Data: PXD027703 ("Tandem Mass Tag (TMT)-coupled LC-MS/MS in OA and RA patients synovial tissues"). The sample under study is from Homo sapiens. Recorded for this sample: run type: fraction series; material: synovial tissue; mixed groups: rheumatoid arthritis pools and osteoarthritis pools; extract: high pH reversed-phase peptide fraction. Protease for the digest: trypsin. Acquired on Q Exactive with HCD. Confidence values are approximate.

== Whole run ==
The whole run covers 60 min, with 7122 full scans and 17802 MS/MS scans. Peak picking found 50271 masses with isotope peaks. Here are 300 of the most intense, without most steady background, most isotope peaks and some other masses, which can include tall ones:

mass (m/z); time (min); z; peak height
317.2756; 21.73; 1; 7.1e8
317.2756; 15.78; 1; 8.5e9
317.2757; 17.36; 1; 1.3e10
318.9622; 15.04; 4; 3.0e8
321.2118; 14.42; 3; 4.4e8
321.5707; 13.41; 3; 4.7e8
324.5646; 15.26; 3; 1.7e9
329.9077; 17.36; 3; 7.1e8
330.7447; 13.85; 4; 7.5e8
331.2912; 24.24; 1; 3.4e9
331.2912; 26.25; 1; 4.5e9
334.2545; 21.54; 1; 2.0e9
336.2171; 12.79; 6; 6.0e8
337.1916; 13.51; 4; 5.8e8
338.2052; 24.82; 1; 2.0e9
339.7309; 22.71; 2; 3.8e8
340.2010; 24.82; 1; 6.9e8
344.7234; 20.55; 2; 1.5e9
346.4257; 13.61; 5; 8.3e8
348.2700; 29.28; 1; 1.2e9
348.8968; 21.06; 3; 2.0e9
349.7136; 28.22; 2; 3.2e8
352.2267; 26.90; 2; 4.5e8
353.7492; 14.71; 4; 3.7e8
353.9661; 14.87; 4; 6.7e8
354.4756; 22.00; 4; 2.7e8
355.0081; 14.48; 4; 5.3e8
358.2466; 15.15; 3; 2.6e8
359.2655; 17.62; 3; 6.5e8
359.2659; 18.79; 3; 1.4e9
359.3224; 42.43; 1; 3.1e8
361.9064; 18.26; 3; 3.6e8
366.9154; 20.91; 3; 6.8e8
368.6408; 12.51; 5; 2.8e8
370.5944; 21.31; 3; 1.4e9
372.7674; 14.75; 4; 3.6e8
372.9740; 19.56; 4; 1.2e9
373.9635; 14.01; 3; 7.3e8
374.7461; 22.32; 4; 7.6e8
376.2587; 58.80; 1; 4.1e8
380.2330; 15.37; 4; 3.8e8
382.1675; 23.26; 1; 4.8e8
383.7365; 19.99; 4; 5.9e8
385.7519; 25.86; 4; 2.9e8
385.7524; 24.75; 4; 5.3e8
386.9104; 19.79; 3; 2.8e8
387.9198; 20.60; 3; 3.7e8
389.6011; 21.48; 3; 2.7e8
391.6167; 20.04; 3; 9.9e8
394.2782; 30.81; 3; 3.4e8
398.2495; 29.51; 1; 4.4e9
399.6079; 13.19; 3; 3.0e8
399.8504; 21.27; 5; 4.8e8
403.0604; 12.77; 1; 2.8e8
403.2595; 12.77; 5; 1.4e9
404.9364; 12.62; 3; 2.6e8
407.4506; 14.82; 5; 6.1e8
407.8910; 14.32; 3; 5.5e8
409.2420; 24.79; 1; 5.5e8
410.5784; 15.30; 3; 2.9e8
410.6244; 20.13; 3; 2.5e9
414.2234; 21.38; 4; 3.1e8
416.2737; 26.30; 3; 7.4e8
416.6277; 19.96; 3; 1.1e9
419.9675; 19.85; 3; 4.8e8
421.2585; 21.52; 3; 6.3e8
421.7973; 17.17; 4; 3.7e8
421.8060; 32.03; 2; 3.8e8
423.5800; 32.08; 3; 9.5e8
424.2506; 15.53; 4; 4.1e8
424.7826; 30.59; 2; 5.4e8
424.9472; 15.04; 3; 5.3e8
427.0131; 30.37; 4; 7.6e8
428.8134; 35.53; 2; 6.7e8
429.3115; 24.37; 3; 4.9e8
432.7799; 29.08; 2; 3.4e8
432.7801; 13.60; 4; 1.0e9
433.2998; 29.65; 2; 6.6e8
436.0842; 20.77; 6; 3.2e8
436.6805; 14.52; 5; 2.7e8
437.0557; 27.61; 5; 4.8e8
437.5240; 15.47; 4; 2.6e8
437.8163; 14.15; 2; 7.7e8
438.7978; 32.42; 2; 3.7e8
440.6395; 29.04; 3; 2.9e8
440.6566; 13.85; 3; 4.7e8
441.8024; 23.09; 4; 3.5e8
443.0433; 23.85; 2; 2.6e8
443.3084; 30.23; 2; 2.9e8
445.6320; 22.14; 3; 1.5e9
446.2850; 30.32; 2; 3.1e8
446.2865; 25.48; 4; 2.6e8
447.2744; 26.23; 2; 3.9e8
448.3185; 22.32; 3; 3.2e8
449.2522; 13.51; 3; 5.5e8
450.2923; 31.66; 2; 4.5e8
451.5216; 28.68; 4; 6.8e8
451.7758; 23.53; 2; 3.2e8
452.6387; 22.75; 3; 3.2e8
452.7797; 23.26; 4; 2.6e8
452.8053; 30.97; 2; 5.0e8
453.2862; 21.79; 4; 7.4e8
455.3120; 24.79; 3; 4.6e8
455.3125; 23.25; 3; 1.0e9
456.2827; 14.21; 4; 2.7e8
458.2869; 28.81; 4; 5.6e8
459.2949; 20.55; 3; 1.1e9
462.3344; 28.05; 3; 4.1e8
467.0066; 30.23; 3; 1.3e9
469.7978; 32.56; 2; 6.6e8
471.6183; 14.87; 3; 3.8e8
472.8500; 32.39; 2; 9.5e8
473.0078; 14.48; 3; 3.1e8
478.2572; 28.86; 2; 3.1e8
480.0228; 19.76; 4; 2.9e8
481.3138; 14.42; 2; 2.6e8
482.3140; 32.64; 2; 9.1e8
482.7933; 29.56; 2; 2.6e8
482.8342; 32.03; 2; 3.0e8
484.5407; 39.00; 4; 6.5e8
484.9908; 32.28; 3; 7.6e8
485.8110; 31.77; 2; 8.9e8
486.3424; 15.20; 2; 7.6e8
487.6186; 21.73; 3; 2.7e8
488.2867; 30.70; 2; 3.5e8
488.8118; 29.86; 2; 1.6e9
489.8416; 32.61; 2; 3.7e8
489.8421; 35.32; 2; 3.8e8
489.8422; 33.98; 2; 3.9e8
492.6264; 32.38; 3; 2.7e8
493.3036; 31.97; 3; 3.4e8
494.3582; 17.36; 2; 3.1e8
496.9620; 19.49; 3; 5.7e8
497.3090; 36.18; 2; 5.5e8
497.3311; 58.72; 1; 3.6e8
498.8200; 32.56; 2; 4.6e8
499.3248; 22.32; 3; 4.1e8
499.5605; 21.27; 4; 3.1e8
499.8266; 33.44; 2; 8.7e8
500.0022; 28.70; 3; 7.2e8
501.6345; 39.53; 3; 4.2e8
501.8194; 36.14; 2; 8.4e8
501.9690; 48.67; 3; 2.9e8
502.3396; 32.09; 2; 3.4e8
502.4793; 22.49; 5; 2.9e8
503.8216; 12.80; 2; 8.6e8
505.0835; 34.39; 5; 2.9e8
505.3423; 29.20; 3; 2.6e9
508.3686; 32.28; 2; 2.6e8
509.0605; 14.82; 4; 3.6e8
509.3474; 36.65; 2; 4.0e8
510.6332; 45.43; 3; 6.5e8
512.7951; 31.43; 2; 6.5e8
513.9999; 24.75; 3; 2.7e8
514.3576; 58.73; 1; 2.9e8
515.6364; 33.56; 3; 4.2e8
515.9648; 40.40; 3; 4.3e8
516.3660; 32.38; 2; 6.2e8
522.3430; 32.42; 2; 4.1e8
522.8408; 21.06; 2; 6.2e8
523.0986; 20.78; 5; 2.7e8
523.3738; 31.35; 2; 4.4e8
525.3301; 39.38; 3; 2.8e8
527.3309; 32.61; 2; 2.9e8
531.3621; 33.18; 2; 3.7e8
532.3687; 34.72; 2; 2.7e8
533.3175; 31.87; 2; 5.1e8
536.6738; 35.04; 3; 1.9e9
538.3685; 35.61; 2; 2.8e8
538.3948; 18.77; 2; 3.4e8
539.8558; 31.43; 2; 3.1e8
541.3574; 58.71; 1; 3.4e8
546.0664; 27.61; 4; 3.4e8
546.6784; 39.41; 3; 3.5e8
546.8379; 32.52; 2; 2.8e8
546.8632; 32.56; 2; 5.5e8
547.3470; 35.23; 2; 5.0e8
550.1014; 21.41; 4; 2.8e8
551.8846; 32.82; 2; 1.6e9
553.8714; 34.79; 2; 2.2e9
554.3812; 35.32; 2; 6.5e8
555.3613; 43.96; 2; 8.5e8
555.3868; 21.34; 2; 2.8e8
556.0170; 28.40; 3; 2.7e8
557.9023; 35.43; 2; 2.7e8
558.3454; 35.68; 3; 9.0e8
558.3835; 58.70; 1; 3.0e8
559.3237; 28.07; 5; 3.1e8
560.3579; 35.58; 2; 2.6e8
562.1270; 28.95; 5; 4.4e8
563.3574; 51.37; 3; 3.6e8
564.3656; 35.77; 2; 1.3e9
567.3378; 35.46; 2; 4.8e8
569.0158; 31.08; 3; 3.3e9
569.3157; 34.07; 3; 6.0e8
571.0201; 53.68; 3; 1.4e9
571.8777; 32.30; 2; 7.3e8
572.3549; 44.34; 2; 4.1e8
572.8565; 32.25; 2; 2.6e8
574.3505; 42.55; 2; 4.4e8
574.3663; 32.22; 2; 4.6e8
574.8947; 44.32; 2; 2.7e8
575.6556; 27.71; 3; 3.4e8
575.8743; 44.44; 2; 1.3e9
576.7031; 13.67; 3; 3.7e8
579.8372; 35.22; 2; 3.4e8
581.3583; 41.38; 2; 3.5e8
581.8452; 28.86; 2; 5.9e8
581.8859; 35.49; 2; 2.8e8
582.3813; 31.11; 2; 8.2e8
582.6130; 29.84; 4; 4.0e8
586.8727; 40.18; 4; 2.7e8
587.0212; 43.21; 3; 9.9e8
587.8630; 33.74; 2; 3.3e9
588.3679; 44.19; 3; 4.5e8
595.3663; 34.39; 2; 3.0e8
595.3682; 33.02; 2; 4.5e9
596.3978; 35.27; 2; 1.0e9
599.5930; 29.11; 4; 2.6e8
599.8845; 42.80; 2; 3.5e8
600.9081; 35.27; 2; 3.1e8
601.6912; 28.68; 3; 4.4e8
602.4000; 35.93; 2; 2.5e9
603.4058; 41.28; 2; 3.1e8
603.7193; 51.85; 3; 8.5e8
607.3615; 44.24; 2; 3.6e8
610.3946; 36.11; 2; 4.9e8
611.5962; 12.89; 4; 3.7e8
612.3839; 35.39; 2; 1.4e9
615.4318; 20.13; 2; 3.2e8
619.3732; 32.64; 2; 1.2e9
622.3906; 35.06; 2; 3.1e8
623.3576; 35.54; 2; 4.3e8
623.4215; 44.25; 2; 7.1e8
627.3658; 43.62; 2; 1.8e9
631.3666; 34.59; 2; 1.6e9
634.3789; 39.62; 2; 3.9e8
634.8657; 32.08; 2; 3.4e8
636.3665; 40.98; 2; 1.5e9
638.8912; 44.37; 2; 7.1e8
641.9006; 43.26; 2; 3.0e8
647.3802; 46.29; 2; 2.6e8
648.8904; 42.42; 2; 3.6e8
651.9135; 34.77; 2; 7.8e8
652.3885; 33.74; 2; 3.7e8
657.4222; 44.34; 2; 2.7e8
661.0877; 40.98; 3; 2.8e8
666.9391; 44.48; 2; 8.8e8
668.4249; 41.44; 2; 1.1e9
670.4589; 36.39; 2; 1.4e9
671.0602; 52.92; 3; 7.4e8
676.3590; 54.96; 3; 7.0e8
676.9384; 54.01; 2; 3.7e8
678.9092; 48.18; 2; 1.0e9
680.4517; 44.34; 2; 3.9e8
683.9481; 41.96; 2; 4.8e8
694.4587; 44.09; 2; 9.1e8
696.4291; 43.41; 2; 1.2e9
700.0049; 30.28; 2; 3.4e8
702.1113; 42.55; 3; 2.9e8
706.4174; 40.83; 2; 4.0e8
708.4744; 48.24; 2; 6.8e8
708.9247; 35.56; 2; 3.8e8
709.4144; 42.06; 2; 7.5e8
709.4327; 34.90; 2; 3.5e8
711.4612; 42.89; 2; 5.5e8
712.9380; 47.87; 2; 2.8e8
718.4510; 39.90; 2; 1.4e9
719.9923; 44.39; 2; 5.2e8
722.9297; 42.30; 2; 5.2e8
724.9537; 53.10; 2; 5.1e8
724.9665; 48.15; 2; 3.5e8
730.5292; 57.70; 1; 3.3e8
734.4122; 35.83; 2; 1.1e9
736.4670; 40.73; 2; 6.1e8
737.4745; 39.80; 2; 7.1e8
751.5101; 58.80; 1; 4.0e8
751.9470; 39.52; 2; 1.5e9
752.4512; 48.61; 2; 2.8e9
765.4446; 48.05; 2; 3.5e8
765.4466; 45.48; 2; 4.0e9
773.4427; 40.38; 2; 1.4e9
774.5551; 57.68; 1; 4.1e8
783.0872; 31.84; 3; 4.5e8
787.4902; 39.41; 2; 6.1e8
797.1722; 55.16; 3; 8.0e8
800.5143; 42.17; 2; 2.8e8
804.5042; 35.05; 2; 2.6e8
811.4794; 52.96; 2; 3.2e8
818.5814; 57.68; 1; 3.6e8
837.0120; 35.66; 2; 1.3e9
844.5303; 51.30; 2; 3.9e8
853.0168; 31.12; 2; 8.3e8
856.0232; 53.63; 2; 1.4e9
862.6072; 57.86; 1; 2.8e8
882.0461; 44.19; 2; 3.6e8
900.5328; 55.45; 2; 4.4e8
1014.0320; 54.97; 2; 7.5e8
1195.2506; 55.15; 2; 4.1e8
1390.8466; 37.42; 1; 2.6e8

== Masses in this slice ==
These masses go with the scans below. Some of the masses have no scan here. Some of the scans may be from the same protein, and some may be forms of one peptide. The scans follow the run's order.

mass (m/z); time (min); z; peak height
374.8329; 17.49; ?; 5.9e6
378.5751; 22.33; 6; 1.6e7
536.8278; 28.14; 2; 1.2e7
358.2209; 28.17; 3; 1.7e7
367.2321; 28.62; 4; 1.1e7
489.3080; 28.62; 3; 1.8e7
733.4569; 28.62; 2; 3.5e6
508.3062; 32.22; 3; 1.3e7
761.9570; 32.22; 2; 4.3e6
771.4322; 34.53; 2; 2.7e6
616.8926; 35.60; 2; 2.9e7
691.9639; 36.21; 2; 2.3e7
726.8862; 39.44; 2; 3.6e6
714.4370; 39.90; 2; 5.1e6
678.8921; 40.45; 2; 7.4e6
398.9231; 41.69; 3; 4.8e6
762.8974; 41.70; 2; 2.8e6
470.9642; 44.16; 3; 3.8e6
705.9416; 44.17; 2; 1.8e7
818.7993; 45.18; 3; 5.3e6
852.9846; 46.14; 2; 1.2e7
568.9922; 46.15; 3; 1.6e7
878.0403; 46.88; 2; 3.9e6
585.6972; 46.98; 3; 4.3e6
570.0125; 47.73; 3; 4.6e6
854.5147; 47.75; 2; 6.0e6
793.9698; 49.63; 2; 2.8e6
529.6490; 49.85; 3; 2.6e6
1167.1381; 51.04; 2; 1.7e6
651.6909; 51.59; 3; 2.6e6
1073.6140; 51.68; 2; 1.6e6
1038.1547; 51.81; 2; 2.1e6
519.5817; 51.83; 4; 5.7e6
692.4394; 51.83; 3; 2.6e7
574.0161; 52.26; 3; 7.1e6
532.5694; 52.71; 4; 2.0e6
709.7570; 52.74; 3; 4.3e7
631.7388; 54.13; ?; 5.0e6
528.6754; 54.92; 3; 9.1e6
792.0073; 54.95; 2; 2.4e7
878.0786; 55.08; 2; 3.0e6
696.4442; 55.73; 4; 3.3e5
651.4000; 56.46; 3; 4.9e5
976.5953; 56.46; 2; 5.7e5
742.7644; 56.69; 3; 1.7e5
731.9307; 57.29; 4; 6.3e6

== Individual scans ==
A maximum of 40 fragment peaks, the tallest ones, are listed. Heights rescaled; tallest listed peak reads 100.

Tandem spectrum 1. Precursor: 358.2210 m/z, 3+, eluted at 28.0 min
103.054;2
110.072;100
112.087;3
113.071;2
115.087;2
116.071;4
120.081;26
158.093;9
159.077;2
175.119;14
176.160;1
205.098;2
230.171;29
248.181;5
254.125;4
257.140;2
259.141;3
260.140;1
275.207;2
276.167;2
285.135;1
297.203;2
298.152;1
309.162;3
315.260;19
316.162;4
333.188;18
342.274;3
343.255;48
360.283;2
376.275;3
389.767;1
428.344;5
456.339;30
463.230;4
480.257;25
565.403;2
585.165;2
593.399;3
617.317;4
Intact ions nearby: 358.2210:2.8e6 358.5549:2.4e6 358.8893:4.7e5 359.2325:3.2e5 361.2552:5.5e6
Leading candidate: [TMT6plex]-IIHFGTR
Match confidence: confident
Source protein: Complement C5 (C5, P01031)
Peaks accounted for: 110.072: imm H; 112.087: imm R-17; 120.081: imm F; 158.093: y1-17; 159.077: internal GT; 175.119: y1; 205.098: internal FG; 230.171: intact tag; 257.140: internal HF-28; 259.141: y2-17; 276.167: y2; 285.135: internal HF; 297.203: b3^2; 309.162: y5^2; 315.260: a1; 316.162: y3-17; 333.188: y3; 343.255: b1; 428.344: a2; 456.339: b2; 463.230: y4-17; 480.257: y4; 565.403: a3; 593.399: b3; 617.317: y5

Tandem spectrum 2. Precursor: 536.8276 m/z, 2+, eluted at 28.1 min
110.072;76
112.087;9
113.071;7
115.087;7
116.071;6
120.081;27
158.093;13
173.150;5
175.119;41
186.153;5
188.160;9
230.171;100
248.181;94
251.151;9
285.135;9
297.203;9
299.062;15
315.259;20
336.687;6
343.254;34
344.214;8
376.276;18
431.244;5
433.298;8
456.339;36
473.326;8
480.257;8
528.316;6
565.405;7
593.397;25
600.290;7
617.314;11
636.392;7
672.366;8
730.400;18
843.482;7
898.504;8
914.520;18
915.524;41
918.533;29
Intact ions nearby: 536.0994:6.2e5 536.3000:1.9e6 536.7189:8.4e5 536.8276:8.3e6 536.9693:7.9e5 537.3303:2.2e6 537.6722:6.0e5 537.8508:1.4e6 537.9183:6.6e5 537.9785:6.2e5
The same neutral mass as scan 1, in a different charge state and at about the same time. Shared peaks include that scan's b1, b2, b3, y1, y4 and y5.
Leading candidate: [TMT6plex]-IIHFGTR
Match confidence: fairly confident
Source protein: Complement C5 (C5, P01031)
Peaks accounted for: 110.072: imm H; 112.087: imm R-17; 120.081: imm F; 158.093: y1-17; 175.119: y1; 230.171: intact tag; 251.151: internal IH; 285.135: internal HF; 315.259: a1; 343.254: b1; 456.339: b2; 480.257: y4; 528.316: prec-17^2; 565.405: a3; 593.397: b3; 600.290: y5-17; 617.314: y5; 730.400: y6

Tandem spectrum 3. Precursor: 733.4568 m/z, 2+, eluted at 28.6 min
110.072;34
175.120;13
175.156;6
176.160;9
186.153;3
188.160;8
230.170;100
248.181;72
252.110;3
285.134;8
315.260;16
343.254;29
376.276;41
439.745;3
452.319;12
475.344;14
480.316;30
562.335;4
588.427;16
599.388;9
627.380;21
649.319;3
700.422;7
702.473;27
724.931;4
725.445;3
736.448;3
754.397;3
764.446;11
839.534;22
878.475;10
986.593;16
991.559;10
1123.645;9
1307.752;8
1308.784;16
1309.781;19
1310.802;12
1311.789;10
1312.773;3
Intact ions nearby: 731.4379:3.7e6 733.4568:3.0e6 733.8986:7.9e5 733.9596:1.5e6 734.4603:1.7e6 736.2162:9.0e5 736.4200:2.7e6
Leading candidate: [TMT6plex]-LHFHNLVK[TMT6plex]
Match confidence: confident
Source protein: Nucleolar protein 56 (NOP56, O00567)
Peaks accounted for: 110.072: imm H; 230.170: intact tag; 252.110: internal HN; 285.134: internal HF; 315.260: a1; 343.254: b1; 376.276: y1; 439.745: b5^2; 452.319: a2; 475.344: y2; 480.316: b2; 562.335: y7^2; 588.427: y3; 599.388: a3; 627.380: b3; 702.473: y4; 724.931: prec-17^2; 736.448: a4; 764.446: b4; 839.534: y5; 878.475: b5; 986.593: y6; 991.559: b6; 1123.645: y7

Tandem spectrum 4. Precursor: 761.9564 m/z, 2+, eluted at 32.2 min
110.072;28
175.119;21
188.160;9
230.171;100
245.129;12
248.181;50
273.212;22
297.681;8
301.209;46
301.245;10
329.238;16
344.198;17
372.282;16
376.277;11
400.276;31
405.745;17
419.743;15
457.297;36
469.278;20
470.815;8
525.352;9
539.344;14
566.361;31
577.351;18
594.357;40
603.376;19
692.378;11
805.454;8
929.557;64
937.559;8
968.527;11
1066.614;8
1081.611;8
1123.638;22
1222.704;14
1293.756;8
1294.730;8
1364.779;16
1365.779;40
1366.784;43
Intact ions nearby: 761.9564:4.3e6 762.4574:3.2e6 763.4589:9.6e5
Leading candidate: [TMT6plex]-AVGHPFVIQLGR
Match confidence: confident
Source protein: Exportin-1 (XPO1, O14980)
Peaks accounted for: 110.072: imm H; 175.119: y1; 230.171: intact tag; 245.129: internal PF; 273.212: a1; 301.209: b1; 344.198: internal PFV; 372.282: a2; 400.276: b2; 419.743: b6^2; 457.297: b3; 469.278: b7^2; 566.361: a4; 594.357: b4; 929.557: y8; 1066.614: y9; 1123.638: y10; 1222.704: y11

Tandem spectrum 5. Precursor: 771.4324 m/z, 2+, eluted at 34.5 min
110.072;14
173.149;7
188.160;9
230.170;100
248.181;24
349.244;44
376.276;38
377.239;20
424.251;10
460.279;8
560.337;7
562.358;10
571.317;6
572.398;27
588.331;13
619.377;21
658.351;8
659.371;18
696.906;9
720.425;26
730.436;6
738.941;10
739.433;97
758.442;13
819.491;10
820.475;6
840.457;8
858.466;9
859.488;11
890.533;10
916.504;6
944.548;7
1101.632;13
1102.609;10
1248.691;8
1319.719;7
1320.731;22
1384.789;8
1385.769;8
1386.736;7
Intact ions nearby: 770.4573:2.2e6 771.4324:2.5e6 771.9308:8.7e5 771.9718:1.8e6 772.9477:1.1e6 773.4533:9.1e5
Leading candidate: [TMT6plex]-FM[Oxidation]QAVTGWK[TMT6plex]
Match confidence: confident
Source protein: Angiotensinogen (AGT, P01019)
Peaks accounted for: 230.170: intact tag; 349.244: a1; 376.276: y1; 377.239: b1; 460.279: b2-64; 562.358: y2; 588.331: b3-64; 619.377: y3; 659.371: b4-64; 720.425: y4; 739.433: prec-64^2; 758.442: b5-64; 819.491: y5; 859.488: b6-64; 890.533: y6; 916.504: b7-64; 1101.632: y8-64
Apparently also in the isolation window: [TMT6plex]-GHFSISIPVK[TMT6plex]/2 at m/z 771.98, with 424.251: b2; 571.317: b3; 572.398: y3; 658.351: b4; 858.466: b6

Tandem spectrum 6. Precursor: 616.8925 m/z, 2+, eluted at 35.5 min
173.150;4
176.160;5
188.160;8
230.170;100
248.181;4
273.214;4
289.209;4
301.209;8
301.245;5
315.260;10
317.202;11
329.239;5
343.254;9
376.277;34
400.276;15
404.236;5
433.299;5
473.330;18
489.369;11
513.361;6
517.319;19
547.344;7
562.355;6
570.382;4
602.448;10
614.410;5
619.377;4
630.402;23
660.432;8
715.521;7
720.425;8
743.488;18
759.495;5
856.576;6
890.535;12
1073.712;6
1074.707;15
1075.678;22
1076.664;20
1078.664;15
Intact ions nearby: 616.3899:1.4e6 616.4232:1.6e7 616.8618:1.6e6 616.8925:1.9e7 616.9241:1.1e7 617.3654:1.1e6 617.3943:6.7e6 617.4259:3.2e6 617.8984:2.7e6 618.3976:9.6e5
Leading candidate: [TMT6plex]-IGLGTWK[TMT6plex]
Match confidence: tentative
Alternative assignments: [TMT6plex]-LGLGTWK[TMT6plex] (tentative)
Source protein: Aldo-keto reductase family 1 member A1 (AKR1A1, P14550) (or a close relative)
Peaks accounted for, taking the likeliest candidate: 230.170: intact tag; 315.260: a1; 343.254: b1; 376.277: y1; 400.276: b2; 513.361: b3; 562.355: y2; 570.382: b4; 720.425: y4; 890.535: y6

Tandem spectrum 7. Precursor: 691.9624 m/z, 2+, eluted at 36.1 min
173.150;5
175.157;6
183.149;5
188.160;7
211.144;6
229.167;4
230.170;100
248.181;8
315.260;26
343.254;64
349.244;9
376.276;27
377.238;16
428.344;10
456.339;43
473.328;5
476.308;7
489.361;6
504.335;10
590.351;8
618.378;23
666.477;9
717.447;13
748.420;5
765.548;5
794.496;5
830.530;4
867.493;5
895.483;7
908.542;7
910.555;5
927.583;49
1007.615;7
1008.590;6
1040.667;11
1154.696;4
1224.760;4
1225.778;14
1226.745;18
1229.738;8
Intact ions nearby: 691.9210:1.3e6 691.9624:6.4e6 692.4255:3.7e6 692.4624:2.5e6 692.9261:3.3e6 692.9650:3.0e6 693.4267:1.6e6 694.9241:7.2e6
Leading candidate: [TMT6plex]-LLPLVNQK[TMT6plex]
Match confidence: confident
Source protein: Ester hydrolase C11orf54 (C11orf54, Q9H0W9)
Peaks accounted for: 183.149: internal LP-28; 211.144: internal LP; 230.170: intact tag; 315.260: a1; 343.254: b1; 376.276: y1; 428.344: a2; 456.339: b2; 504.335: y2; 618.378: y3; 666.477: b4; 717.447: y4; 765.548: b5; 830.530: y5; 910.555: y6-17; 927.583: y6; 1040.667: y7

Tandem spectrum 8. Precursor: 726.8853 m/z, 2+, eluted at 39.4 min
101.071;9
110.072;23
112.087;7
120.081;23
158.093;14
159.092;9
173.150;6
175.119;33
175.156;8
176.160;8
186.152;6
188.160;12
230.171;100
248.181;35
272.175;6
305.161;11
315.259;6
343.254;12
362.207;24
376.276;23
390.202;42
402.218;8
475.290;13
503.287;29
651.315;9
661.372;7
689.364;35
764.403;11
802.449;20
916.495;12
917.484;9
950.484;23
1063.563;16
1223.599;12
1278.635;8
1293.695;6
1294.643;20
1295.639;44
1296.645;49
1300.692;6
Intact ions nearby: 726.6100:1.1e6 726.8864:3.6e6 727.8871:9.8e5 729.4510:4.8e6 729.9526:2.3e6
Leading candidate: [TMT6plex]-C[Carbamidomethyl]IWLNSQFR
Match confidence: confident
Source protein: Ubiquitin carboxyl-terminal hydrolase 7 (USP7, Q93009)
Peaks accounted for: 101.071: imm Q; 112.087: imm R-17; 120.081: imm F; 158.093: y1-17; 159.092: imm W; 175.119: y1; 230.171: intact tag; 305.161: y2-17; 362.207: a1; 390.202: b1; 475.290: a2; 503.287: b2; 651.315: y5; 661.372: a3; 689.364: b3; 764.403: y6; 802.449: b4; 916.495: b5; 950.484: y7; 1063.563: y8; 1278.635: b8

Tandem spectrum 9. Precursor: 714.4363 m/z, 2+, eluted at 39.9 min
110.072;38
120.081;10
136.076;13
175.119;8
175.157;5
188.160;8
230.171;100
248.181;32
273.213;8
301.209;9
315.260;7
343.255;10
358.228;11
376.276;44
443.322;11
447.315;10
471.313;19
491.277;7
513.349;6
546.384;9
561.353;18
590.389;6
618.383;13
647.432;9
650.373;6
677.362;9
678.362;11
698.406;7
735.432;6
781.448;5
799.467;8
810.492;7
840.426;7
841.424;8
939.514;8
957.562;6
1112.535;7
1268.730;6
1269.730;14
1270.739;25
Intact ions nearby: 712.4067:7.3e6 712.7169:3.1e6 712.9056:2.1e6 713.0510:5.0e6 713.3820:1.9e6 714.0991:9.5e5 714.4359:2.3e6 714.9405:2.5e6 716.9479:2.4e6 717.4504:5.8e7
Leading candidate: [TMT6plex]-AGLFYTGIK[TMT6plex]
Match confidence: confident
Source protein: Baculoviral IAP repeat-containing protein 1 (NAIP, Q13075)
Peaks accounted for: 120.081: imm F; 136.076: imm Y; 230.171: intact tag; 273.213: a1; 301.209: b1; 358.228: b2; 376.276: y1; 443.322: a3; 471.313: b3; 546.384: y3; 590.389: a4; 618.383: b4; 647.432: y4; 781.448: b5; 810.492: y5; 939.514: b7; 957.562: y6

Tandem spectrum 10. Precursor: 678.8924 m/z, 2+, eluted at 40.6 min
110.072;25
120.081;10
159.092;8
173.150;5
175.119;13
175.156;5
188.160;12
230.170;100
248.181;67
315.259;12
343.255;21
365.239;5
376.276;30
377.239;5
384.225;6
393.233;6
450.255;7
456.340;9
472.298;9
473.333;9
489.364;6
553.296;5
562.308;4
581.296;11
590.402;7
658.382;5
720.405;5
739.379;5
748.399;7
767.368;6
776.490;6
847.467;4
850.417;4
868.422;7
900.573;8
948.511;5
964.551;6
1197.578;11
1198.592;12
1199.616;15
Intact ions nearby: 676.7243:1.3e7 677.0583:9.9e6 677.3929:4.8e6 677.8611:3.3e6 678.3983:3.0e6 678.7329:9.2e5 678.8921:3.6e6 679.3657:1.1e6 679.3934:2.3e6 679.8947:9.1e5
Leading candidate: [TMT6plex]-YGMWTIK[TMT6plex]
Match confidence: confident
Source protein: Complement C5 (C5, P01031)
Peaks accounted for: 159.092: imm W; 230.170: intact tag; 365.239: a1; 376.276: y1; 393.233: b1; 450.255: b2; 489.364: y2; 553.296: a3; 581.296: b3; 590.402: y3; 739.379: a4; 767.368: b4; 776.490: y4; 850.417: b5-18; 868.422: b5; 964.551: y6

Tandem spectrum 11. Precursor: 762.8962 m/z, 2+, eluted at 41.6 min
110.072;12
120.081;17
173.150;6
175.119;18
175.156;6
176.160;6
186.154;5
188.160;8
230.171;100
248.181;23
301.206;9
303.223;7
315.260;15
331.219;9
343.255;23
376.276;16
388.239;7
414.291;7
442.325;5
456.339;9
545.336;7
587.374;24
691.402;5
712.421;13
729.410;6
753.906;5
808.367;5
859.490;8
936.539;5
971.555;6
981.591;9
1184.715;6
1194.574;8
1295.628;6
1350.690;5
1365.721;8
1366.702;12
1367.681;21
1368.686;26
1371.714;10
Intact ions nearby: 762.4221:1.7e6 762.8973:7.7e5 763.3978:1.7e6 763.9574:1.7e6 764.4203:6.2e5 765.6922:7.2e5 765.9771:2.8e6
Leading candidate: [TMT6plex]-TGPLNFVTC[Carbamidomethyl]MR
Match confidence: confident
Source protein: Ester hydrolase C11orf54 (C11orf54, Q9H0W9)
Peaks accounted for: 120.081: imm F; 175.119: y1; 230.171: intact tag; 303.223: a1; 331.219: b1; 388.239: b2; 712.421: b5; 859.490: b6; 1194.574: y10; 1350.690: b10

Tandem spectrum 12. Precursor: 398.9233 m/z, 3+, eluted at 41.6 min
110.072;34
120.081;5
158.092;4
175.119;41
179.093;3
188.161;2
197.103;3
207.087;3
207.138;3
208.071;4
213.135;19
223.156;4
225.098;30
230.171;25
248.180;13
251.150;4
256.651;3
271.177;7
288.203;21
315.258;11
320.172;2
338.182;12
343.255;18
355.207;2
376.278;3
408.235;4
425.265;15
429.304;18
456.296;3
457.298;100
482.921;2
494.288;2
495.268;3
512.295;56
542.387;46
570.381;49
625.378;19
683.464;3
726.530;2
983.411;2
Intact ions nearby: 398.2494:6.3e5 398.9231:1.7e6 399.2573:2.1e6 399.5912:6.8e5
Leading candidate: [TMT6plex]-LGGLLSHLR
Match confidence: confident
Source protein: E3 ubiquitin-protein ligase RNF123 (RNF123, Q5XPI4)
Peaks accounted for: 110.072: imm H; 158.092: y1-17; 175.119: y1; 197.103: internal SH-28; 207.087: internal SH-18; 213.135: y3^2; 223.156: internal HL-28; 225.098: internal SH; 230.171: intact tag; 251.150: internal HL; 256.651: y4^2; 271.177: y2-17; 288.203: y2; 315.258: a1; 320.172: internal LSH-18; 338.182: internal LSH; 343.255: b1; 408.235: y3-17; 425.265: y3; 429.304: a3; 457.298: b3; 494.288: y4-18; 495.268: y4-17; 512.295: y4; 542.387: a4; 570.381: b4; 625.378: y5; 683.464: b5

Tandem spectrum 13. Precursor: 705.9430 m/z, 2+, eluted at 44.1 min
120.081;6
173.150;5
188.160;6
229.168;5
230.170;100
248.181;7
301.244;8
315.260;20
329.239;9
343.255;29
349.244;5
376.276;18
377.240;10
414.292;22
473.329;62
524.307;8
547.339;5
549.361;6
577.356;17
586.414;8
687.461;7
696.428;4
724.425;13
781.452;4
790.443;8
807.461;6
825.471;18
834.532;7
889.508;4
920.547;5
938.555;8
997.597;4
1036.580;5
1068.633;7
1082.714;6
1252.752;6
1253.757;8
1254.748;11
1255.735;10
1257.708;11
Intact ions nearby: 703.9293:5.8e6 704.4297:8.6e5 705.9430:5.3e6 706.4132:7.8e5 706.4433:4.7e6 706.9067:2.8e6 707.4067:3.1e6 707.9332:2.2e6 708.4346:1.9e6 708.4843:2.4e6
Leading candidate: [TMT6plex]-IAYFTLPK[TMT6plex]
Match confidence: confident
Source protein: Regulator of nonsense transcripts 1 (UPF1, Q92900)
Peaks accounted for: 120.081: imm F; 230.170: intact tag; 315.260: a1; 343.255: b1; 376.276: y1; 414.292: b2; 473.329: y2; 549.361: a3; 577.356: b3; 586.414: y3; 687.461: y4; 696.428: a4; 724.425: b4; 807.461: b5-18; 825.471: b5; 834.532: y5; 920.547: b6-18; 938.555: b6; 997.597: y6; 1068.633: y7

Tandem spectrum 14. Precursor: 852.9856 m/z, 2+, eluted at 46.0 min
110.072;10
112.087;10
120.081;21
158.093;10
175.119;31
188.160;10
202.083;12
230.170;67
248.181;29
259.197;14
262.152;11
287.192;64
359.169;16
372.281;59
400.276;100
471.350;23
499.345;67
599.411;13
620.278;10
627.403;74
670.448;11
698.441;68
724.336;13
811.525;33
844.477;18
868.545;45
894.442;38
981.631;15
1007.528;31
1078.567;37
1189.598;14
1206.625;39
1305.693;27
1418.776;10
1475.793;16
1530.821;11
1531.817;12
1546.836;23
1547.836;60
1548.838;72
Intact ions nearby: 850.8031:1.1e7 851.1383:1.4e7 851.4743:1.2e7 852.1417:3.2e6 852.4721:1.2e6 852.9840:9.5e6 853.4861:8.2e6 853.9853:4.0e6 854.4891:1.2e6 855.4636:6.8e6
Leading candidate: [TMT6plex]-GLVQALGLSNFNSR
Match confidence: confident
Source protein: Aldo-keto reductase family 1 member A1 (AKR1A1, P14550)
Peaks accounted for: 112.087: imm R-17; 120.081: imm F; 158.093: y1-17; 175.119: y1; 202.083: internal SN; 230.170: intact tag; 259.197: a1; 262.152: y2; 287.192: b1; 359.169: y3-17; 372.281: a2; 400.276: b2; 471.350: a3; 499.345: b3; 599.411: a4; 620.278: y5-17; 627.403: b4; 670.448: a5; 698.441: b5; 724.336: y6; 811.525: b6; 844.477: prec-17^2; 868.545: b7; 894.442: y8; 981.631: b8; 1007.528: y9; 1078.567: y10; 1189.598: y11-17; 1206.625: y11; 1305.693: y12; 1418.776: y13

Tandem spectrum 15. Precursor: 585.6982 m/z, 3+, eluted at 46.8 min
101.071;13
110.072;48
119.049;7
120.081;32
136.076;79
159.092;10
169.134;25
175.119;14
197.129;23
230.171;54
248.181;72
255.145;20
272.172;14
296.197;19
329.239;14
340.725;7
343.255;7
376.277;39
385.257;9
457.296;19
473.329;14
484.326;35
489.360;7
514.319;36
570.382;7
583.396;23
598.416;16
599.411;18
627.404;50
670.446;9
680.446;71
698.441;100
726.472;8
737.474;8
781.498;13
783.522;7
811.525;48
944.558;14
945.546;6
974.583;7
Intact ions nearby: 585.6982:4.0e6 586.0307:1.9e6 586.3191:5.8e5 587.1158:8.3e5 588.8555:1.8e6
Leading candidate: [TMT6plex]-VQGLALYTPVVLPR
Match confidence: confident
Source protein: Angiotensinogen (AGT, P01019)
Peaks accounted for: 101.071: imm Q; 136.076: imm Y; 169.134: internal PV-28; 175.119: y1; 197.129: internal PV; 230.171: intact tag; 255.145: y2-17; 272.172: y2; 296.197: internal PVV; 329.239: b1; 340.725: y6^2; 385.257: y3; 457.296: b2; 484.326: y4; 514.319: b3; 583.396: y5; 599.411: a4; 627.404: b4; 670.446: a5; 680.446: y6; 698.441: b5; 781.498: y7; 811.525: b6; 944.558: y8; 974.583: b7

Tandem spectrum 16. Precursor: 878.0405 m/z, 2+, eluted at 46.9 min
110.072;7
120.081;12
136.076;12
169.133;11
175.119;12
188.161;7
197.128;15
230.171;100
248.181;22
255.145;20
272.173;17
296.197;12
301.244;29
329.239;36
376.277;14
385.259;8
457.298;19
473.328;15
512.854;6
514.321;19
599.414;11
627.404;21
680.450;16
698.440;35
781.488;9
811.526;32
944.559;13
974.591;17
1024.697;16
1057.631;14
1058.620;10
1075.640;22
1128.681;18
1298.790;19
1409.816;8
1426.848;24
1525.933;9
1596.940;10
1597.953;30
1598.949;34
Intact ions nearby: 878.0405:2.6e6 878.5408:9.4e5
The same neutral mass as scan 15, at another charge and at about the same time. Shared peaks include that scan's b6, b7, y1, y2, y3, y6, y7 and y8.
Leading candidate: [TMT6plex]-VQGLALYTPVVLPR
Match confidence: confident
Source protein: Angiotensinogen (AGT, P01019)
Peaks accounted for: 136.076: imm Y; 169.133: internal PV-28; 175.119: y1; 197.128: internal PV; 230.171: intact tag; 255.145: y2-17; 272.173: y2; 296.197: internal PVV; 301.244: a1; 329.239: b1; 385.259: y3; 457.298: b2; 514.321: b3; 599.414: a4; 627.404: b4; 680.450: y6; 698.440: b5; 781.488: y7; 811.526: b6; 944.559: y8; 974.591: b7; 1058.620: b8-17; 1075.640: b8; 1128.681: y10; 1298.790: y12; 1409.816: y13-17; 1426.848: y13

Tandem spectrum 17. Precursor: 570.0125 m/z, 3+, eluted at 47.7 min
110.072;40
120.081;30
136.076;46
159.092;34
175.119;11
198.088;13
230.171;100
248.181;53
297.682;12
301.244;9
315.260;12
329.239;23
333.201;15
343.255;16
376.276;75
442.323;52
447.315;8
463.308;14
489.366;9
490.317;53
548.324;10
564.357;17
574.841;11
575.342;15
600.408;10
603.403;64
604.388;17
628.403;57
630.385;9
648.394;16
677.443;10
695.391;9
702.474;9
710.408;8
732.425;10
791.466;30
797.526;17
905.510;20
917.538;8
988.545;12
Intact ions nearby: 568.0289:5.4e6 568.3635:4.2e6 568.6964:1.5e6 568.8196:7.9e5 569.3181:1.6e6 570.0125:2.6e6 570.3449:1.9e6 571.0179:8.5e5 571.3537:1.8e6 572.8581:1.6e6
Leading candidate: [TMT6plex]-VLWYNTVLNK[TMT6plex]
Match confidence: confident
Source protein: Dol-P-Man:Man(7)GlcNAc(2)-PP-Dol alpha-1,6-mannosyltransferase (ALG12, Q9BV10)
Peaks accounted for: 136.076: imm Y; 159.092: imm W; 230.171: intact tag; 301.244: a1; 329.239: b1; 376.276: y1; 442.323: b2; 490.317: y2; 600.408: a3; 603.403: y3; 628.403: b3; 702.474: y4; 791.466: b4; 905.510: b5; 988.545: b6-18

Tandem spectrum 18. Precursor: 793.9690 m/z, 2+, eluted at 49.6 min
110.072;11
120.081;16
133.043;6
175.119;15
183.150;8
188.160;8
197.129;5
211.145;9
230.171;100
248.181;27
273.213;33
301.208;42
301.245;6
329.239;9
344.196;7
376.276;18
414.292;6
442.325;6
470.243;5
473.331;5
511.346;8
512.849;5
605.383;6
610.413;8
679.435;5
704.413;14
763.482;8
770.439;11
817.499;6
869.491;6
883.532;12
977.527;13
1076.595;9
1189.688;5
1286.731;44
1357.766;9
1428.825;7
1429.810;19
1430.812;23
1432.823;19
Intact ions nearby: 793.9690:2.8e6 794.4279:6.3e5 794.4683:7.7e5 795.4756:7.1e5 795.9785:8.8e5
Leading candidate: [TMT6plex]-APLVC[Carbamidomethyl]LPVFVSR
Match confidence: confident
Source protein: Ester hydrolase C11orf54 (C11orf54, Q9H0W9)
Peaks accounted for: 120.081: imm F; 133.043: imm C(cam); 175.119: y1; 183.150: internal PL-28; 197.129: internal PV; 211.145: internal PL; 230.171: intact tag; 273.213: a1; 301.208: b1; 344.196: y3-17; 470.243: internal PLVC[Carbamidomethyl]; 511.346: b3; 610.413: b4; 704.413: y6; 770.439: b5; 817.499: y7; 883.532: b6; 977.527: y8; 1076.595: y9; 1189.688: y10; 1286.731: y11

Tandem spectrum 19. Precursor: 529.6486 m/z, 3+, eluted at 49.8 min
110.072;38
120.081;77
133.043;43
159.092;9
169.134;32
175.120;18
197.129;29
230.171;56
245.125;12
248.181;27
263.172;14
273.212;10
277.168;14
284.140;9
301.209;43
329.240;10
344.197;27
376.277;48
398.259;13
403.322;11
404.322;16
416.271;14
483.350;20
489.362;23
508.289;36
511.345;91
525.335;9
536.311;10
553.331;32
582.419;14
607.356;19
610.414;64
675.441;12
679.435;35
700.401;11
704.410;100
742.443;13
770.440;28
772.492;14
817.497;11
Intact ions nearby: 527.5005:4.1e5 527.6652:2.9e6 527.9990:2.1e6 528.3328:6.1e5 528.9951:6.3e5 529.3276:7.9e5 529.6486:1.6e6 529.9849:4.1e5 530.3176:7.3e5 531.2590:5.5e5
Same neutral mass as scan 18, at another charge and at about the same time. Recurring here: that scan's b1, b3, b4, b5, y1, y6 and y7.
Leading candidate: [TMT6plex]-APLVC[Carbamidomethyl]LPVFVSR
Match confidence: confident
Source protein: Ester hydrolase C11orf54 (C11orf54, Q9H0W9)
Peaks accounted for: 120.081: imm F; 133.043: imm C(cam); 169.134: internal PV-28; 175.120: y1; 197.129: internal PV; 230.171: intact tag; 245.125: y2-17; 273.212: a1; 301.209: b1; 344.197: y3-17; 398.259: b2; 483.350: a3; 508.289: y4; 511.345: b3; 582.419: a4; 607.356: y5; 610.414: b4; 704.410: y6; 770.440: b5; 817.497: y7

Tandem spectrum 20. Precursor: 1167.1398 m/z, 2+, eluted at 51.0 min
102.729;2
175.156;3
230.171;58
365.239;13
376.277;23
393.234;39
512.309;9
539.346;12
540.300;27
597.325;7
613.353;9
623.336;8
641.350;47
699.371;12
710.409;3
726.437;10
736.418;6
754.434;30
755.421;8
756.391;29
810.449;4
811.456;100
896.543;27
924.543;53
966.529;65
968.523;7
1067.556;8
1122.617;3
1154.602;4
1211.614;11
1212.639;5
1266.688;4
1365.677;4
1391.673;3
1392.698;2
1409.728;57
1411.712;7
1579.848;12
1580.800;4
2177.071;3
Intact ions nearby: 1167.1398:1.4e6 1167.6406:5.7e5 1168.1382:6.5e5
Leading candidate: [TMT6plex]-YFTLGLPTGSTPLGC[Carbamidomethyl]YK[TMT6plex]
Match confidence: confident
Source protein: Glucosamine-6-phosphate deaminase 1 (GNPDA1, P46926) (or a close relative)
Peaks accounted for: 230.171: intact tag; 365.239: a1; 376.277: y1; 393.234: b1; 512.309: a2; 539.346: y2; 540.300: b2; 613.353: a3; 623.336: b3-18; 641.350: b3; 699.371: y3; 726.437: a4; 736.418: b4-18; 754.434: b4; 756.391: y4; 811.456: b5; 896.543: a6; 924.543: b6; 966.529: y6; 1154.602: y8; 1266.688: b10; 1392.698: y11-17; 1409.728: y11; 1579.848: y13

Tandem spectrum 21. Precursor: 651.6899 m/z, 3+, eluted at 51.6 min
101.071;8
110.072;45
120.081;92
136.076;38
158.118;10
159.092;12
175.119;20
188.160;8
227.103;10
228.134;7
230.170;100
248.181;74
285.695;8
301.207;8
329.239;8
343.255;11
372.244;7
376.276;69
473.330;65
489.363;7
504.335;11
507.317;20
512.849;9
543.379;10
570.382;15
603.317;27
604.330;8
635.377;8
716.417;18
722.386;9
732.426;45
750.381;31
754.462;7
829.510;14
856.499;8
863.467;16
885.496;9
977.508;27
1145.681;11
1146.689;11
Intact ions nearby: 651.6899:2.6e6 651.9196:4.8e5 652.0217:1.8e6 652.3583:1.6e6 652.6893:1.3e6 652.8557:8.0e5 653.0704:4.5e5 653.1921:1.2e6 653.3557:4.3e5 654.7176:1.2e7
Leading candidate: [TMT6plex]-VGGC[Carbamidomethyl]FLNLMPQMK[TMT6plex]
Match confidence: confident
Source protein: Rho guanine nucleotide exchange factor 7 (ARHGEF7, Q14155)
Peaks accounted for: 101.071: imm Q; 120.081: imm F; 230.170: intact tag; 329.239: b1; 376.276: y1; 507.317: y2; 603.317: b4; 635.377: y3; 722.386: a5; 732.426: y4; 750.381: b5; 863.467: b6; 977.508: b7

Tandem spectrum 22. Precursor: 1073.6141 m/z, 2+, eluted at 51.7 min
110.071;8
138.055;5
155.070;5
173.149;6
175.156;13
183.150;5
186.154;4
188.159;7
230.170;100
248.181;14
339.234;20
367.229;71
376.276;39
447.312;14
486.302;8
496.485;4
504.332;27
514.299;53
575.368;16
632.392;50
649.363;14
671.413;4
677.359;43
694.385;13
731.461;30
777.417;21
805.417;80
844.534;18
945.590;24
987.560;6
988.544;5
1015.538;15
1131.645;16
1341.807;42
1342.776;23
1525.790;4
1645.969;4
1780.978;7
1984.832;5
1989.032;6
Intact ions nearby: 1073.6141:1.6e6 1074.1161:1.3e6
Leading candidate: [TMT6plex]-HFYQPIWTLVGAGAK[TMT6plex]
Match confidence: confident
Source protein: Sulfide:quinone oxidoreductase, mitochondrial (SQOR, Q9Y6N5)
Peaks accounted for: 110.071: imm H; 230.170: intact tag; 339.234: a1; 367.229: b1; 376.276: y1; 447.312: y2; 486.302: a2; 504.332: y3; 514.299: b2; 575.368: y4; 632.392: y5; 649.363: a3; 671.413: y11^2; 677.359: b3; 731.461: y6; 777.417: b11-18^2; 805.417: b4; 844.534: y7; 945.590: y8; 1341.807: y11

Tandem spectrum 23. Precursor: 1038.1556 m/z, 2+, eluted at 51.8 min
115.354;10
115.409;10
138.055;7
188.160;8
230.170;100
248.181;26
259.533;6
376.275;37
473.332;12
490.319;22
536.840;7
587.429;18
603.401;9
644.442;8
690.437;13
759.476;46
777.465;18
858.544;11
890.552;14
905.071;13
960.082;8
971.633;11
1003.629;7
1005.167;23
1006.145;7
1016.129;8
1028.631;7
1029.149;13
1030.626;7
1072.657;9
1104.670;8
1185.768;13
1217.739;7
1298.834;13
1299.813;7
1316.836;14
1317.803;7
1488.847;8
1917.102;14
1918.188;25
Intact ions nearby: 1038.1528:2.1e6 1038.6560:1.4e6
Leading candidate: [TMT6plex]-K[TMT6plex]GDVLTLLSSINK[TMT6plex]
Match confidence: confident
Source protein: Spectrin alpha chain, erythrocytic 1 (SPTA1, P02549)
Peaks accounted for: 230.170: intact tag; 376.275: y1; 490.319: y2; 536.840: b6^2; 587.429: b1; 603.401: y3; 644.442: b2; 690.437: y4; 759.476: b3; 777.465: y5; 858.544: b4; 890.552: y6; 971.633: b5; 1003.629: y7; 1029.149: prec-18^2; 1072.657: b6; 1104.670: y8; 1185.768: b7; 1298.834: b8; 1299.813: y10-17; 1316.836: y10

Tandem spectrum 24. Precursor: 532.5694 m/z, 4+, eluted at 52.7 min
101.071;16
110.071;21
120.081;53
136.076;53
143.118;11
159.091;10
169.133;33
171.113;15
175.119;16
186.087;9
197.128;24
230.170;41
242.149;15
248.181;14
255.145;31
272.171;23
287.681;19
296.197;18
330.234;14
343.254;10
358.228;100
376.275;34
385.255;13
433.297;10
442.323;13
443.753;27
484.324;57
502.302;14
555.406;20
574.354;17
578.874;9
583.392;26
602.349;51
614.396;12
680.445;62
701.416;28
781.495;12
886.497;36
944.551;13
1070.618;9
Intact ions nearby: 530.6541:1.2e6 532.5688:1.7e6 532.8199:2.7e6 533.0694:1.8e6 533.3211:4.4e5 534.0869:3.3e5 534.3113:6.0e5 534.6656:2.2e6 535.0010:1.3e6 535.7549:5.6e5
Relative to scan 15, the neutral mass is about 372.18 Da heavier. Recurring here: scan 15's y1, y2, y3, y4, y5, y6, y7 and y8. Shifted by that mass: that scan's b1 to 701.416 (b4 here), b3 to 886.497 (b6 here), b5 to 1070.618 (b8 here).
Leading candidate: [TMT6plex]-QPFVQGLALYTPVVLPR
Match confidence: confident
Source protein: Angiotensinogen (AGT, P01019)
Peaks accounted for: 101.071: imm Q; 120.081: imm F; 136.076: imm Y; 143.118: internal GL-28; 169.133: internal PV-28; 171.113: internal GL; 175.119: y1; 186.087: internal QG; 197.128: internal PV; 230.170: intact tag; 242.149: internal GLA; 255.145: y2-17; 272.171: y2; 296.197: internal PVV; 330.234: a1; 358.228: b1; 385.255: y3; 484.324: y4; 574.354: a3; 583.392: y5; 602.349: b3; 680.445: y6; 701.416: b4; 781.495: y7; 886.497: b6; 944.551: y8; 1070.618: b8

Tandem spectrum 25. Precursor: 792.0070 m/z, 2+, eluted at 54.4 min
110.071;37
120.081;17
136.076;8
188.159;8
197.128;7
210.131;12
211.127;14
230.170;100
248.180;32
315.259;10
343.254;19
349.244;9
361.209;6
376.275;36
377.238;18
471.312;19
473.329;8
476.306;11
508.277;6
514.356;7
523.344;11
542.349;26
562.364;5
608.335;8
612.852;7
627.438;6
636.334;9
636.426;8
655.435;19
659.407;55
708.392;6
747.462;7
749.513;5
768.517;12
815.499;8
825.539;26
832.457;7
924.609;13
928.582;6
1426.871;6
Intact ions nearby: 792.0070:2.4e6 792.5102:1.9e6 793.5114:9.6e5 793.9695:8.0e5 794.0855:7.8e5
Leading candidate: [TMT6plex]-LQAILGVPWK[TMT6plex]
Match confidence: confident
Source protein: Angiotensinogen (AGT, P01019)
Peaks accounted for: 197.128: internal VP; 230.170: intact tag; 315.259: a1; 343.254: b1; 376.275: y1; 471.312: b2; 514.356: a3; 542.349: b3; 627.438: a4; 655.435: b4; 659.407: y3; 768.517: b5; 815.499: y5; 825.539: b6; 924.609: b7; 928.582: y6

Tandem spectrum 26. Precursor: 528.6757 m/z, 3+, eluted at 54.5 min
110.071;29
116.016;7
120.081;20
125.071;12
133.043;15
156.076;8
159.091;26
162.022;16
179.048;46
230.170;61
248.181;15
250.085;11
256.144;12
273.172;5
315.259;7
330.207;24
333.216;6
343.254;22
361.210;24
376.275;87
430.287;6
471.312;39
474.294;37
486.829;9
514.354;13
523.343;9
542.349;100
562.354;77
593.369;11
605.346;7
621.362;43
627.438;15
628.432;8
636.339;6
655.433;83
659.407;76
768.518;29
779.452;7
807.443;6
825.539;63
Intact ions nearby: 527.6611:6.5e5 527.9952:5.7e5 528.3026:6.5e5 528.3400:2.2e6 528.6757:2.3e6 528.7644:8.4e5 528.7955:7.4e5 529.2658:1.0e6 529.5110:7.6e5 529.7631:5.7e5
Leading candidate: [TMT6plex]-LQAILGVPWK[TMT6plex] isolated at M+1
Match confidence: confident
Source protein: Angiotensinogen (AGT, P01019)
Peaks accounted for: 159.091: imm W; 230.170: intact tag; 315.259: a1; 330.207: y3^2; 343.254: b1; 376.275: y1; 471.312: b2; 514.354: a3; 542.349: b3; 562.354: y2; 627.438: a4; 655.433: b4; 659.407: y3; 768.518: b5; 825.539: b6

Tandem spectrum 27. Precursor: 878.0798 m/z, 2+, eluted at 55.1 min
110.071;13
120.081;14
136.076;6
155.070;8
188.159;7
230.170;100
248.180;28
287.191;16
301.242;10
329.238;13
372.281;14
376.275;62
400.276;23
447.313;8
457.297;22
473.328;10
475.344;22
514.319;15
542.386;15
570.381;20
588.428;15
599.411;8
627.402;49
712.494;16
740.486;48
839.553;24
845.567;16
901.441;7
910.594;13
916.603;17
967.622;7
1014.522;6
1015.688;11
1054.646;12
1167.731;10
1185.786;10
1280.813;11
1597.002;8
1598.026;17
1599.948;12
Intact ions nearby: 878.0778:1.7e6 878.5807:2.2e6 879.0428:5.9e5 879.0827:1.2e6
Leading candidate: [TMT6plex]-GLGLGIVAGSLLVK[TMT6plex]
Match confidence: confident
Source protein: Mannose-P-dolichol utilization defect 1 protein (MPDU1, O75352)
Peaks accounted for: 230.170: intact tag; 287.191: b1; 372.281: a2; 376.275: y1; 400.276: b2; 457.297: b3; 475.344: y2; 542.386: a4; 570.381: b4; 588.428: y3; 599.411: a5; 627.402: b5; 712.494: a6; 740.486: b6; 839.553: b7; 845.567: y6; 910.594: b8; 916.603: y7; 967.622: b9; 1054.646: b10; 1167.731: b11; 1185.786: y10; 1280.813: b12

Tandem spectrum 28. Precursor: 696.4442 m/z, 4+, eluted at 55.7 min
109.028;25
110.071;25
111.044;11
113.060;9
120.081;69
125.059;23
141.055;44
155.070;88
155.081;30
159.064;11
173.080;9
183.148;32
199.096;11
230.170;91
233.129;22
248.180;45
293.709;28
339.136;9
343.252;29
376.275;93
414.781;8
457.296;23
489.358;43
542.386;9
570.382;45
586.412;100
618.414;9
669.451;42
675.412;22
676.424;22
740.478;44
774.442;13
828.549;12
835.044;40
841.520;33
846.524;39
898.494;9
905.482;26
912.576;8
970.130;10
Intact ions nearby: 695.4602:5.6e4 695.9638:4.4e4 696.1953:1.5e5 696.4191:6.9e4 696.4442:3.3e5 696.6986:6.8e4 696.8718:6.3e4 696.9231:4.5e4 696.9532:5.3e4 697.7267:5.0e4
Leading candidate: [TMT6plex]-LNLVATPLFLK[TMT6plex]PGIPYPIK[TMT6plex] isolated at M+1
Match confidence: confident
Source protein: Complement C5 (C5, P01031)
Peaks accounted for: 120.081: imm F; 155.081: internal PG; 230.170: intact tag; 293.709: y3^2; 343.252: b1; 376.275: y1; 457.296: b2; 489.358: y2; 542.386: a3; 570.382: b3; 586.412: y3; 618.414: internal FLK[TMT6plex]; 669.451: b4; 740.478: b5; 828.549: internal PLFLK[TMT6plex]; 835.044: b11^2; 841.520: b6; 846.524: y5

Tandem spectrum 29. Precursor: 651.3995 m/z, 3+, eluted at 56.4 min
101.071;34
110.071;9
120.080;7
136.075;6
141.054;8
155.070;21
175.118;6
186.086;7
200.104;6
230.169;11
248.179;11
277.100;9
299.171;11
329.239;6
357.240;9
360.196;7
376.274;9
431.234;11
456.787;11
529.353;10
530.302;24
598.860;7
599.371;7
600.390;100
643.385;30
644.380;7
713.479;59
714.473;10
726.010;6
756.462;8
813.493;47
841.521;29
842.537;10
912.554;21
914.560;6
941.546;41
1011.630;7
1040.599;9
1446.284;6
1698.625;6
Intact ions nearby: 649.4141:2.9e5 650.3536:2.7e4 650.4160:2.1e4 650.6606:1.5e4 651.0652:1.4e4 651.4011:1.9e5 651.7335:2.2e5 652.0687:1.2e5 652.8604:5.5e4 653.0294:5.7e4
Leading candidate: [TMT6plex]-VLSALQAVQGLLVAQGR
Match confidence: confident
Source protein: Angiotensinogen (AGT, P01019)
Peaks accounted for: 101.071: imm Q; 175.118: y1; 186.086: internal QG; 200.104: internal QA; 230.169: intact tag; 299.171: internal QAV; 329.239: b1; 360.196: y3; 431.234: y4; 529.353: b3; 530.302: y5; 600.390: b4; 643.385: y6; 713.479: b5; 756.462: y7; 813.493: y8; 841.521: b6; 912.554: b7; 941.546: y9; 1011.630: b8; 1040.599: y10

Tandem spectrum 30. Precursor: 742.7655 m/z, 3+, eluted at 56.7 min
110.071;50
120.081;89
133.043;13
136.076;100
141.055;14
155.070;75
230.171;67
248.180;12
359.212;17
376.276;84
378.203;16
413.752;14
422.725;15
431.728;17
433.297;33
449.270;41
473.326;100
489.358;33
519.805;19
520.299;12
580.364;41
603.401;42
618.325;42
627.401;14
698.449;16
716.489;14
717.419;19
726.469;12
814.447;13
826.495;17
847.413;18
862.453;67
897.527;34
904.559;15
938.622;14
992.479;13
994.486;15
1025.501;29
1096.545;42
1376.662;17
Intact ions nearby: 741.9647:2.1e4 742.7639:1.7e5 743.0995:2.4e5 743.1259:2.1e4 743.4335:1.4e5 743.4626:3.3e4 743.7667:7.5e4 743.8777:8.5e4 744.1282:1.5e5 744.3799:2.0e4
Leading candidate: [TMT6plex]-MVETTAYALLTSLNLK[TMT6plex]
Match confidence: confident
Source protein: Complement C5 (C5, P01031)
Peaks accounted for: 136.076: imm Y; 230.171: intact tag; 376.276: y1; 489.358: y2; 603.401: y3; 716.489: y4; 862.453: b6; 904.559: y6; 1025.501: b7; 1096.545: b8

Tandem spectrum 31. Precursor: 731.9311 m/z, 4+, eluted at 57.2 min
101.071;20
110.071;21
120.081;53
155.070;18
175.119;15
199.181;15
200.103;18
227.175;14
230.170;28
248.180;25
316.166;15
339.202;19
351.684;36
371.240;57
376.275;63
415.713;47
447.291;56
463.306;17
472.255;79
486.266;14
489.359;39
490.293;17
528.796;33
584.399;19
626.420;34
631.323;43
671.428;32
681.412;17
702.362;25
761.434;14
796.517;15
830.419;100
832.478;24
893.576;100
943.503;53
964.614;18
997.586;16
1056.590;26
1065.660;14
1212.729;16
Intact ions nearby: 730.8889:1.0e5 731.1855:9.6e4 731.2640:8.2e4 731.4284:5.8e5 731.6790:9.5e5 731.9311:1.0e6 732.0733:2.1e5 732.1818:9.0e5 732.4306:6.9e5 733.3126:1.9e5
Leading candidate: [TMT6plex]-ADSQAQLLLSTVVGVFTAPGLHLK[TMT6plex] isolated at M+1
Match confidence: confident
Source protein: Angiotensinogen (AGT, P01019)
Peaks accounted for: 101.071: imm Q; 110.071: imm H; 120.081: imm F; 199.181: internal LL-28; 200.103: internal QA; 227.175: internal LL; 230.170: intact tag; 339.202: internal APGL; 376.275: y1; 447.291: y6^2; 489.359: y2; 626.420: y3; 631.323: b4; 702.362: b5; 796.517: y5; 830.419: b6; 893.576: y6; 943.503: b7; 964.614: y7; 1056.590: b8; 1065.660: y8; 1212.729: y9

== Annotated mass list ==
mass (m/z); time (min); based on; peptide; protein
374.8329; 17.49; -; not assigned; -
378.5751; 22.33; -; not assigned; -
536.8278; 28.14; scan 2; [TMT6plex]-IIHFGTR; C5
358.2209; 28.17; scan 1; [TMT6plex]-IIHFGTR; C5
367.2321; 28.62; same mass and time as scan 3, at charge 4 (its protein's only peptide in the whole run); [TMT6plex]-LHFHNLVK[TMT6plex]; NOP56 (rests on one peptide)
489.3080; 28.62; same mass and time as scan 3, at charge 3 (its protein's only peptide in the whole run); [TMT6plex]-LHFHNLVK[TMT6plex]; NOP56 (rests on one peptide)
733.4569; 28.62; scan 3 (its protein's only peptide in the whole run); [TMT6plex]-LHFHNLVK[TMT6plex]; NOP56 (rests on one peptide)
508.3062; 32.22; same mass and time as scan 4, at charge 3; [TMT6plex]-AVGHPFVIQLGR; XPO1
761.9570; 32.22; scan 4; [TMT6plex]-AVGHPFVIQLGR; XPO1
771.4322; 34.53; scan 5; [TMT6plex]-FM[Oxidation]QAVTGWK[TMT6plex]; AGT
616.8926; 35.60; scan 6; [TMT6plex]-IGLGTWK[TMT6plex] (I or L uncertain); AKR1A1 (or a close relative)
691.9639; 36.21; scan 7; [TMT6plex]-LLPLVNQK[TMT6plex]; C11orf54
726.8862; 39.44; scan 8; [TMT6plex]-C[Carbamidomethyl]IWLNSQFR; USP7
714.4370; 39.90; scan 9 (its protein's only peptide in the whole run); [TMT6plex]-AGLFYTGIK[TMT6plex]; NAIP (rests on one peptide)
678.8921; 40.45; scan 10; [TMT6plex]-YGMWTIK[TMT6plex]; C5
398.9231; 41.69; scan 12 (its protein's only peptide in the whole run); [TMT6plex]-LGGLLSHLR; RNF123 (rests on one peptide)
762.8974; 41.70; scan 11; [TMT6plex]-TGPLNFVTC[Carbamidomethyl]MR; C11orf54
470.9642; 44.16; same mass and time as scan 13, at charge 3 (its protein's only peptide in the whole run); [TMT6plex]-IAYFTLPK[TMT6plex]; UPF1 (rests on one peptide)
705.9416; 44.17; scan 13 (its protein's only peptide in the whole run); [TMT6plex]-IAYFTLPK[TMT6plex]; UPF1 (rests on one peptide)
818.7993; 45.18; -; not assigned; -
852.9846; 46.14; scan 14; [TMT6plex]-GLVQALGLSNFNSR; AKR1A1
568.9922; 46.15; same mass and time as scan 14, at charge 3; [TMT6plex]-GLVQALGLSNFNSR; AKR1A1
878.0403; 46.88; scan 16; [TMT6plex]-VQGLALYTPVVLPR; AGT
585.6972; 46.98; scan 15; [TMT6plex]-VQGLALYTPVVLPR; AGT
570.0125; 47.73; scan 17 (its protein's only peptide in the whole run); [TMT6plex]-VLWYNTVLNK[TMT6plex]; ALG12 (rests on one peptide)
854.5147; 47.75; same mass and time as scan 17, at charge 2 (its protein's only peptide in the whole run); [TMT6plex]-VLWYNTVLNK[TMT6plex]; ALG12 (rests on one peptide)
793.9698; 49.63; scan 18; [TMT6plex]-APLVC[Carbamidomethyl]LPVFVSR; C11orf54
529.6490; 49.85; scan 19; [TMT6plex]-APLVC[Carbamidomethyl]LPVFVSR; C11orf54
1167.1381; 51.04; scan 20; [TMT6plex]-YFTLGLPTGSTPLGC[Carbamidomethyl]YK[TMT6plex]; GNPDA1 (or a close relative)
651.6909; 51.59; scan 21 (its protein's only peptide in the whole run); [TMT6plex]-VGGC[Carbamidomethyl]FLNLMPQMK[TMT6plex]; ARHGEF7 (rests on one peptide)
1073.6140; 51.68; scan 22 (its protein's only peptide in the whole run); [TMT6plex]-HFYQPIWTLVGAGAK[TMT6plex]; SQOR (rests on one peptide)
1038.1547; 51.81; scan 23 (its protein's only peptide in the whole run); [TMT6plex]-K[TMT6plex]GDVLTLLSSINK[TMT6plex]; SPTA1 (rests on one peptide)
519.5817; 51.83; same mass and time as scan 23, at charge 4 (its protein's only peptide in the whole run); [TMT6plex]-K[TMT6plex]GDVLTLLSSINK[TMT6plex]; SPTA1 (rests on one peptide)
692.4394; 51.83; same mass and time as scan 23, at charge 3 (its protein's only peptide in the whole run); [TMT6plex]-K[TMT6plex]GDVLTLLSSINK[TMT6plex]; SPTA1 (rests on one peptide)
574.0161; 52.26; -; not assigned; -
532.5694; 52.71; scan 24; [TMT6plex]-QPFVQGLALYTPVVLPR; AGT
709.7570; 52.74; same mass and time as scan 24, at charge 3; [TMT6plex]-QPFVQGLALYTPVVLPR; AGT
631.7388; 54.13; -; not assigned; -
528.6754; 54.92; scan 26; [TMT6plex]-LQAILGVPWK[TMT6plex] isolated at M+1; AGT
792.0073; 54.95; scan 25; [TMT6plex]-LQAILGVPWK[TMT6plex]; AGT
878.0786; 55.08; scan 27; [TMT6plex]-GLGLGIVAGSLLVK[TMT6plex]; MPDU1
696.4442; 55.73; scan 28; [TMT6plex]-LNLVATPLFLK[TMT6plex]PGIPYPIK[TMT6plex] isolated at M+1; C5
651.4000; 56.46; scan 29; [TMT6plex]-VLSALQAVQGLLVAQGR; AGT
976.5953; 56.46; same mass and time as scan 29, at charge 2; [TMT6plex]-VLSALQAVQGLLVAQGR; AGT
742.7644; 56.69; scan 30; [TMT6plex]-MVETTAYALLTSLNLK[TMT6plex]; C5
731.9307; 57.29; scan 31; [TMT6plex]-ADSQAQLLLSTVVGVFTAPGLHLK[TMT6plex] isolated at M+1; AGT

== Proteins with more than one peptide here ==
- Scans 1, 2, 10, 28 and 30: 4 peptides of Complement C5 (C5, P01031). These scans cover residues 196-202, 354-372, 509-515 and 1247-1262 of its 1676 residues.
- Scans 5, 15, 16, 24, 25, 26, 29 and 31: 6 peptides of Angiotensinogen (AGT, P01019). These scans cover residues 149-158, 171-228 and 245-253 of its 476 residues.
- Scans 6 and 14: 2 peptides of Aldo-keto reductase family 1 member A1 (AKR1A1, P14550). These scans cover residues 17-23 and 154-167 of its 325 residues. 1 of the peptides could also come from a close relative.
- Scans 7, 11, 18 and 19: 3 peptides of Ester hydrolase C11orf54 (C11orf54, Q9H0W9). These scans cover residues 68-75, 179-189 and 245-256 of its 315 residues.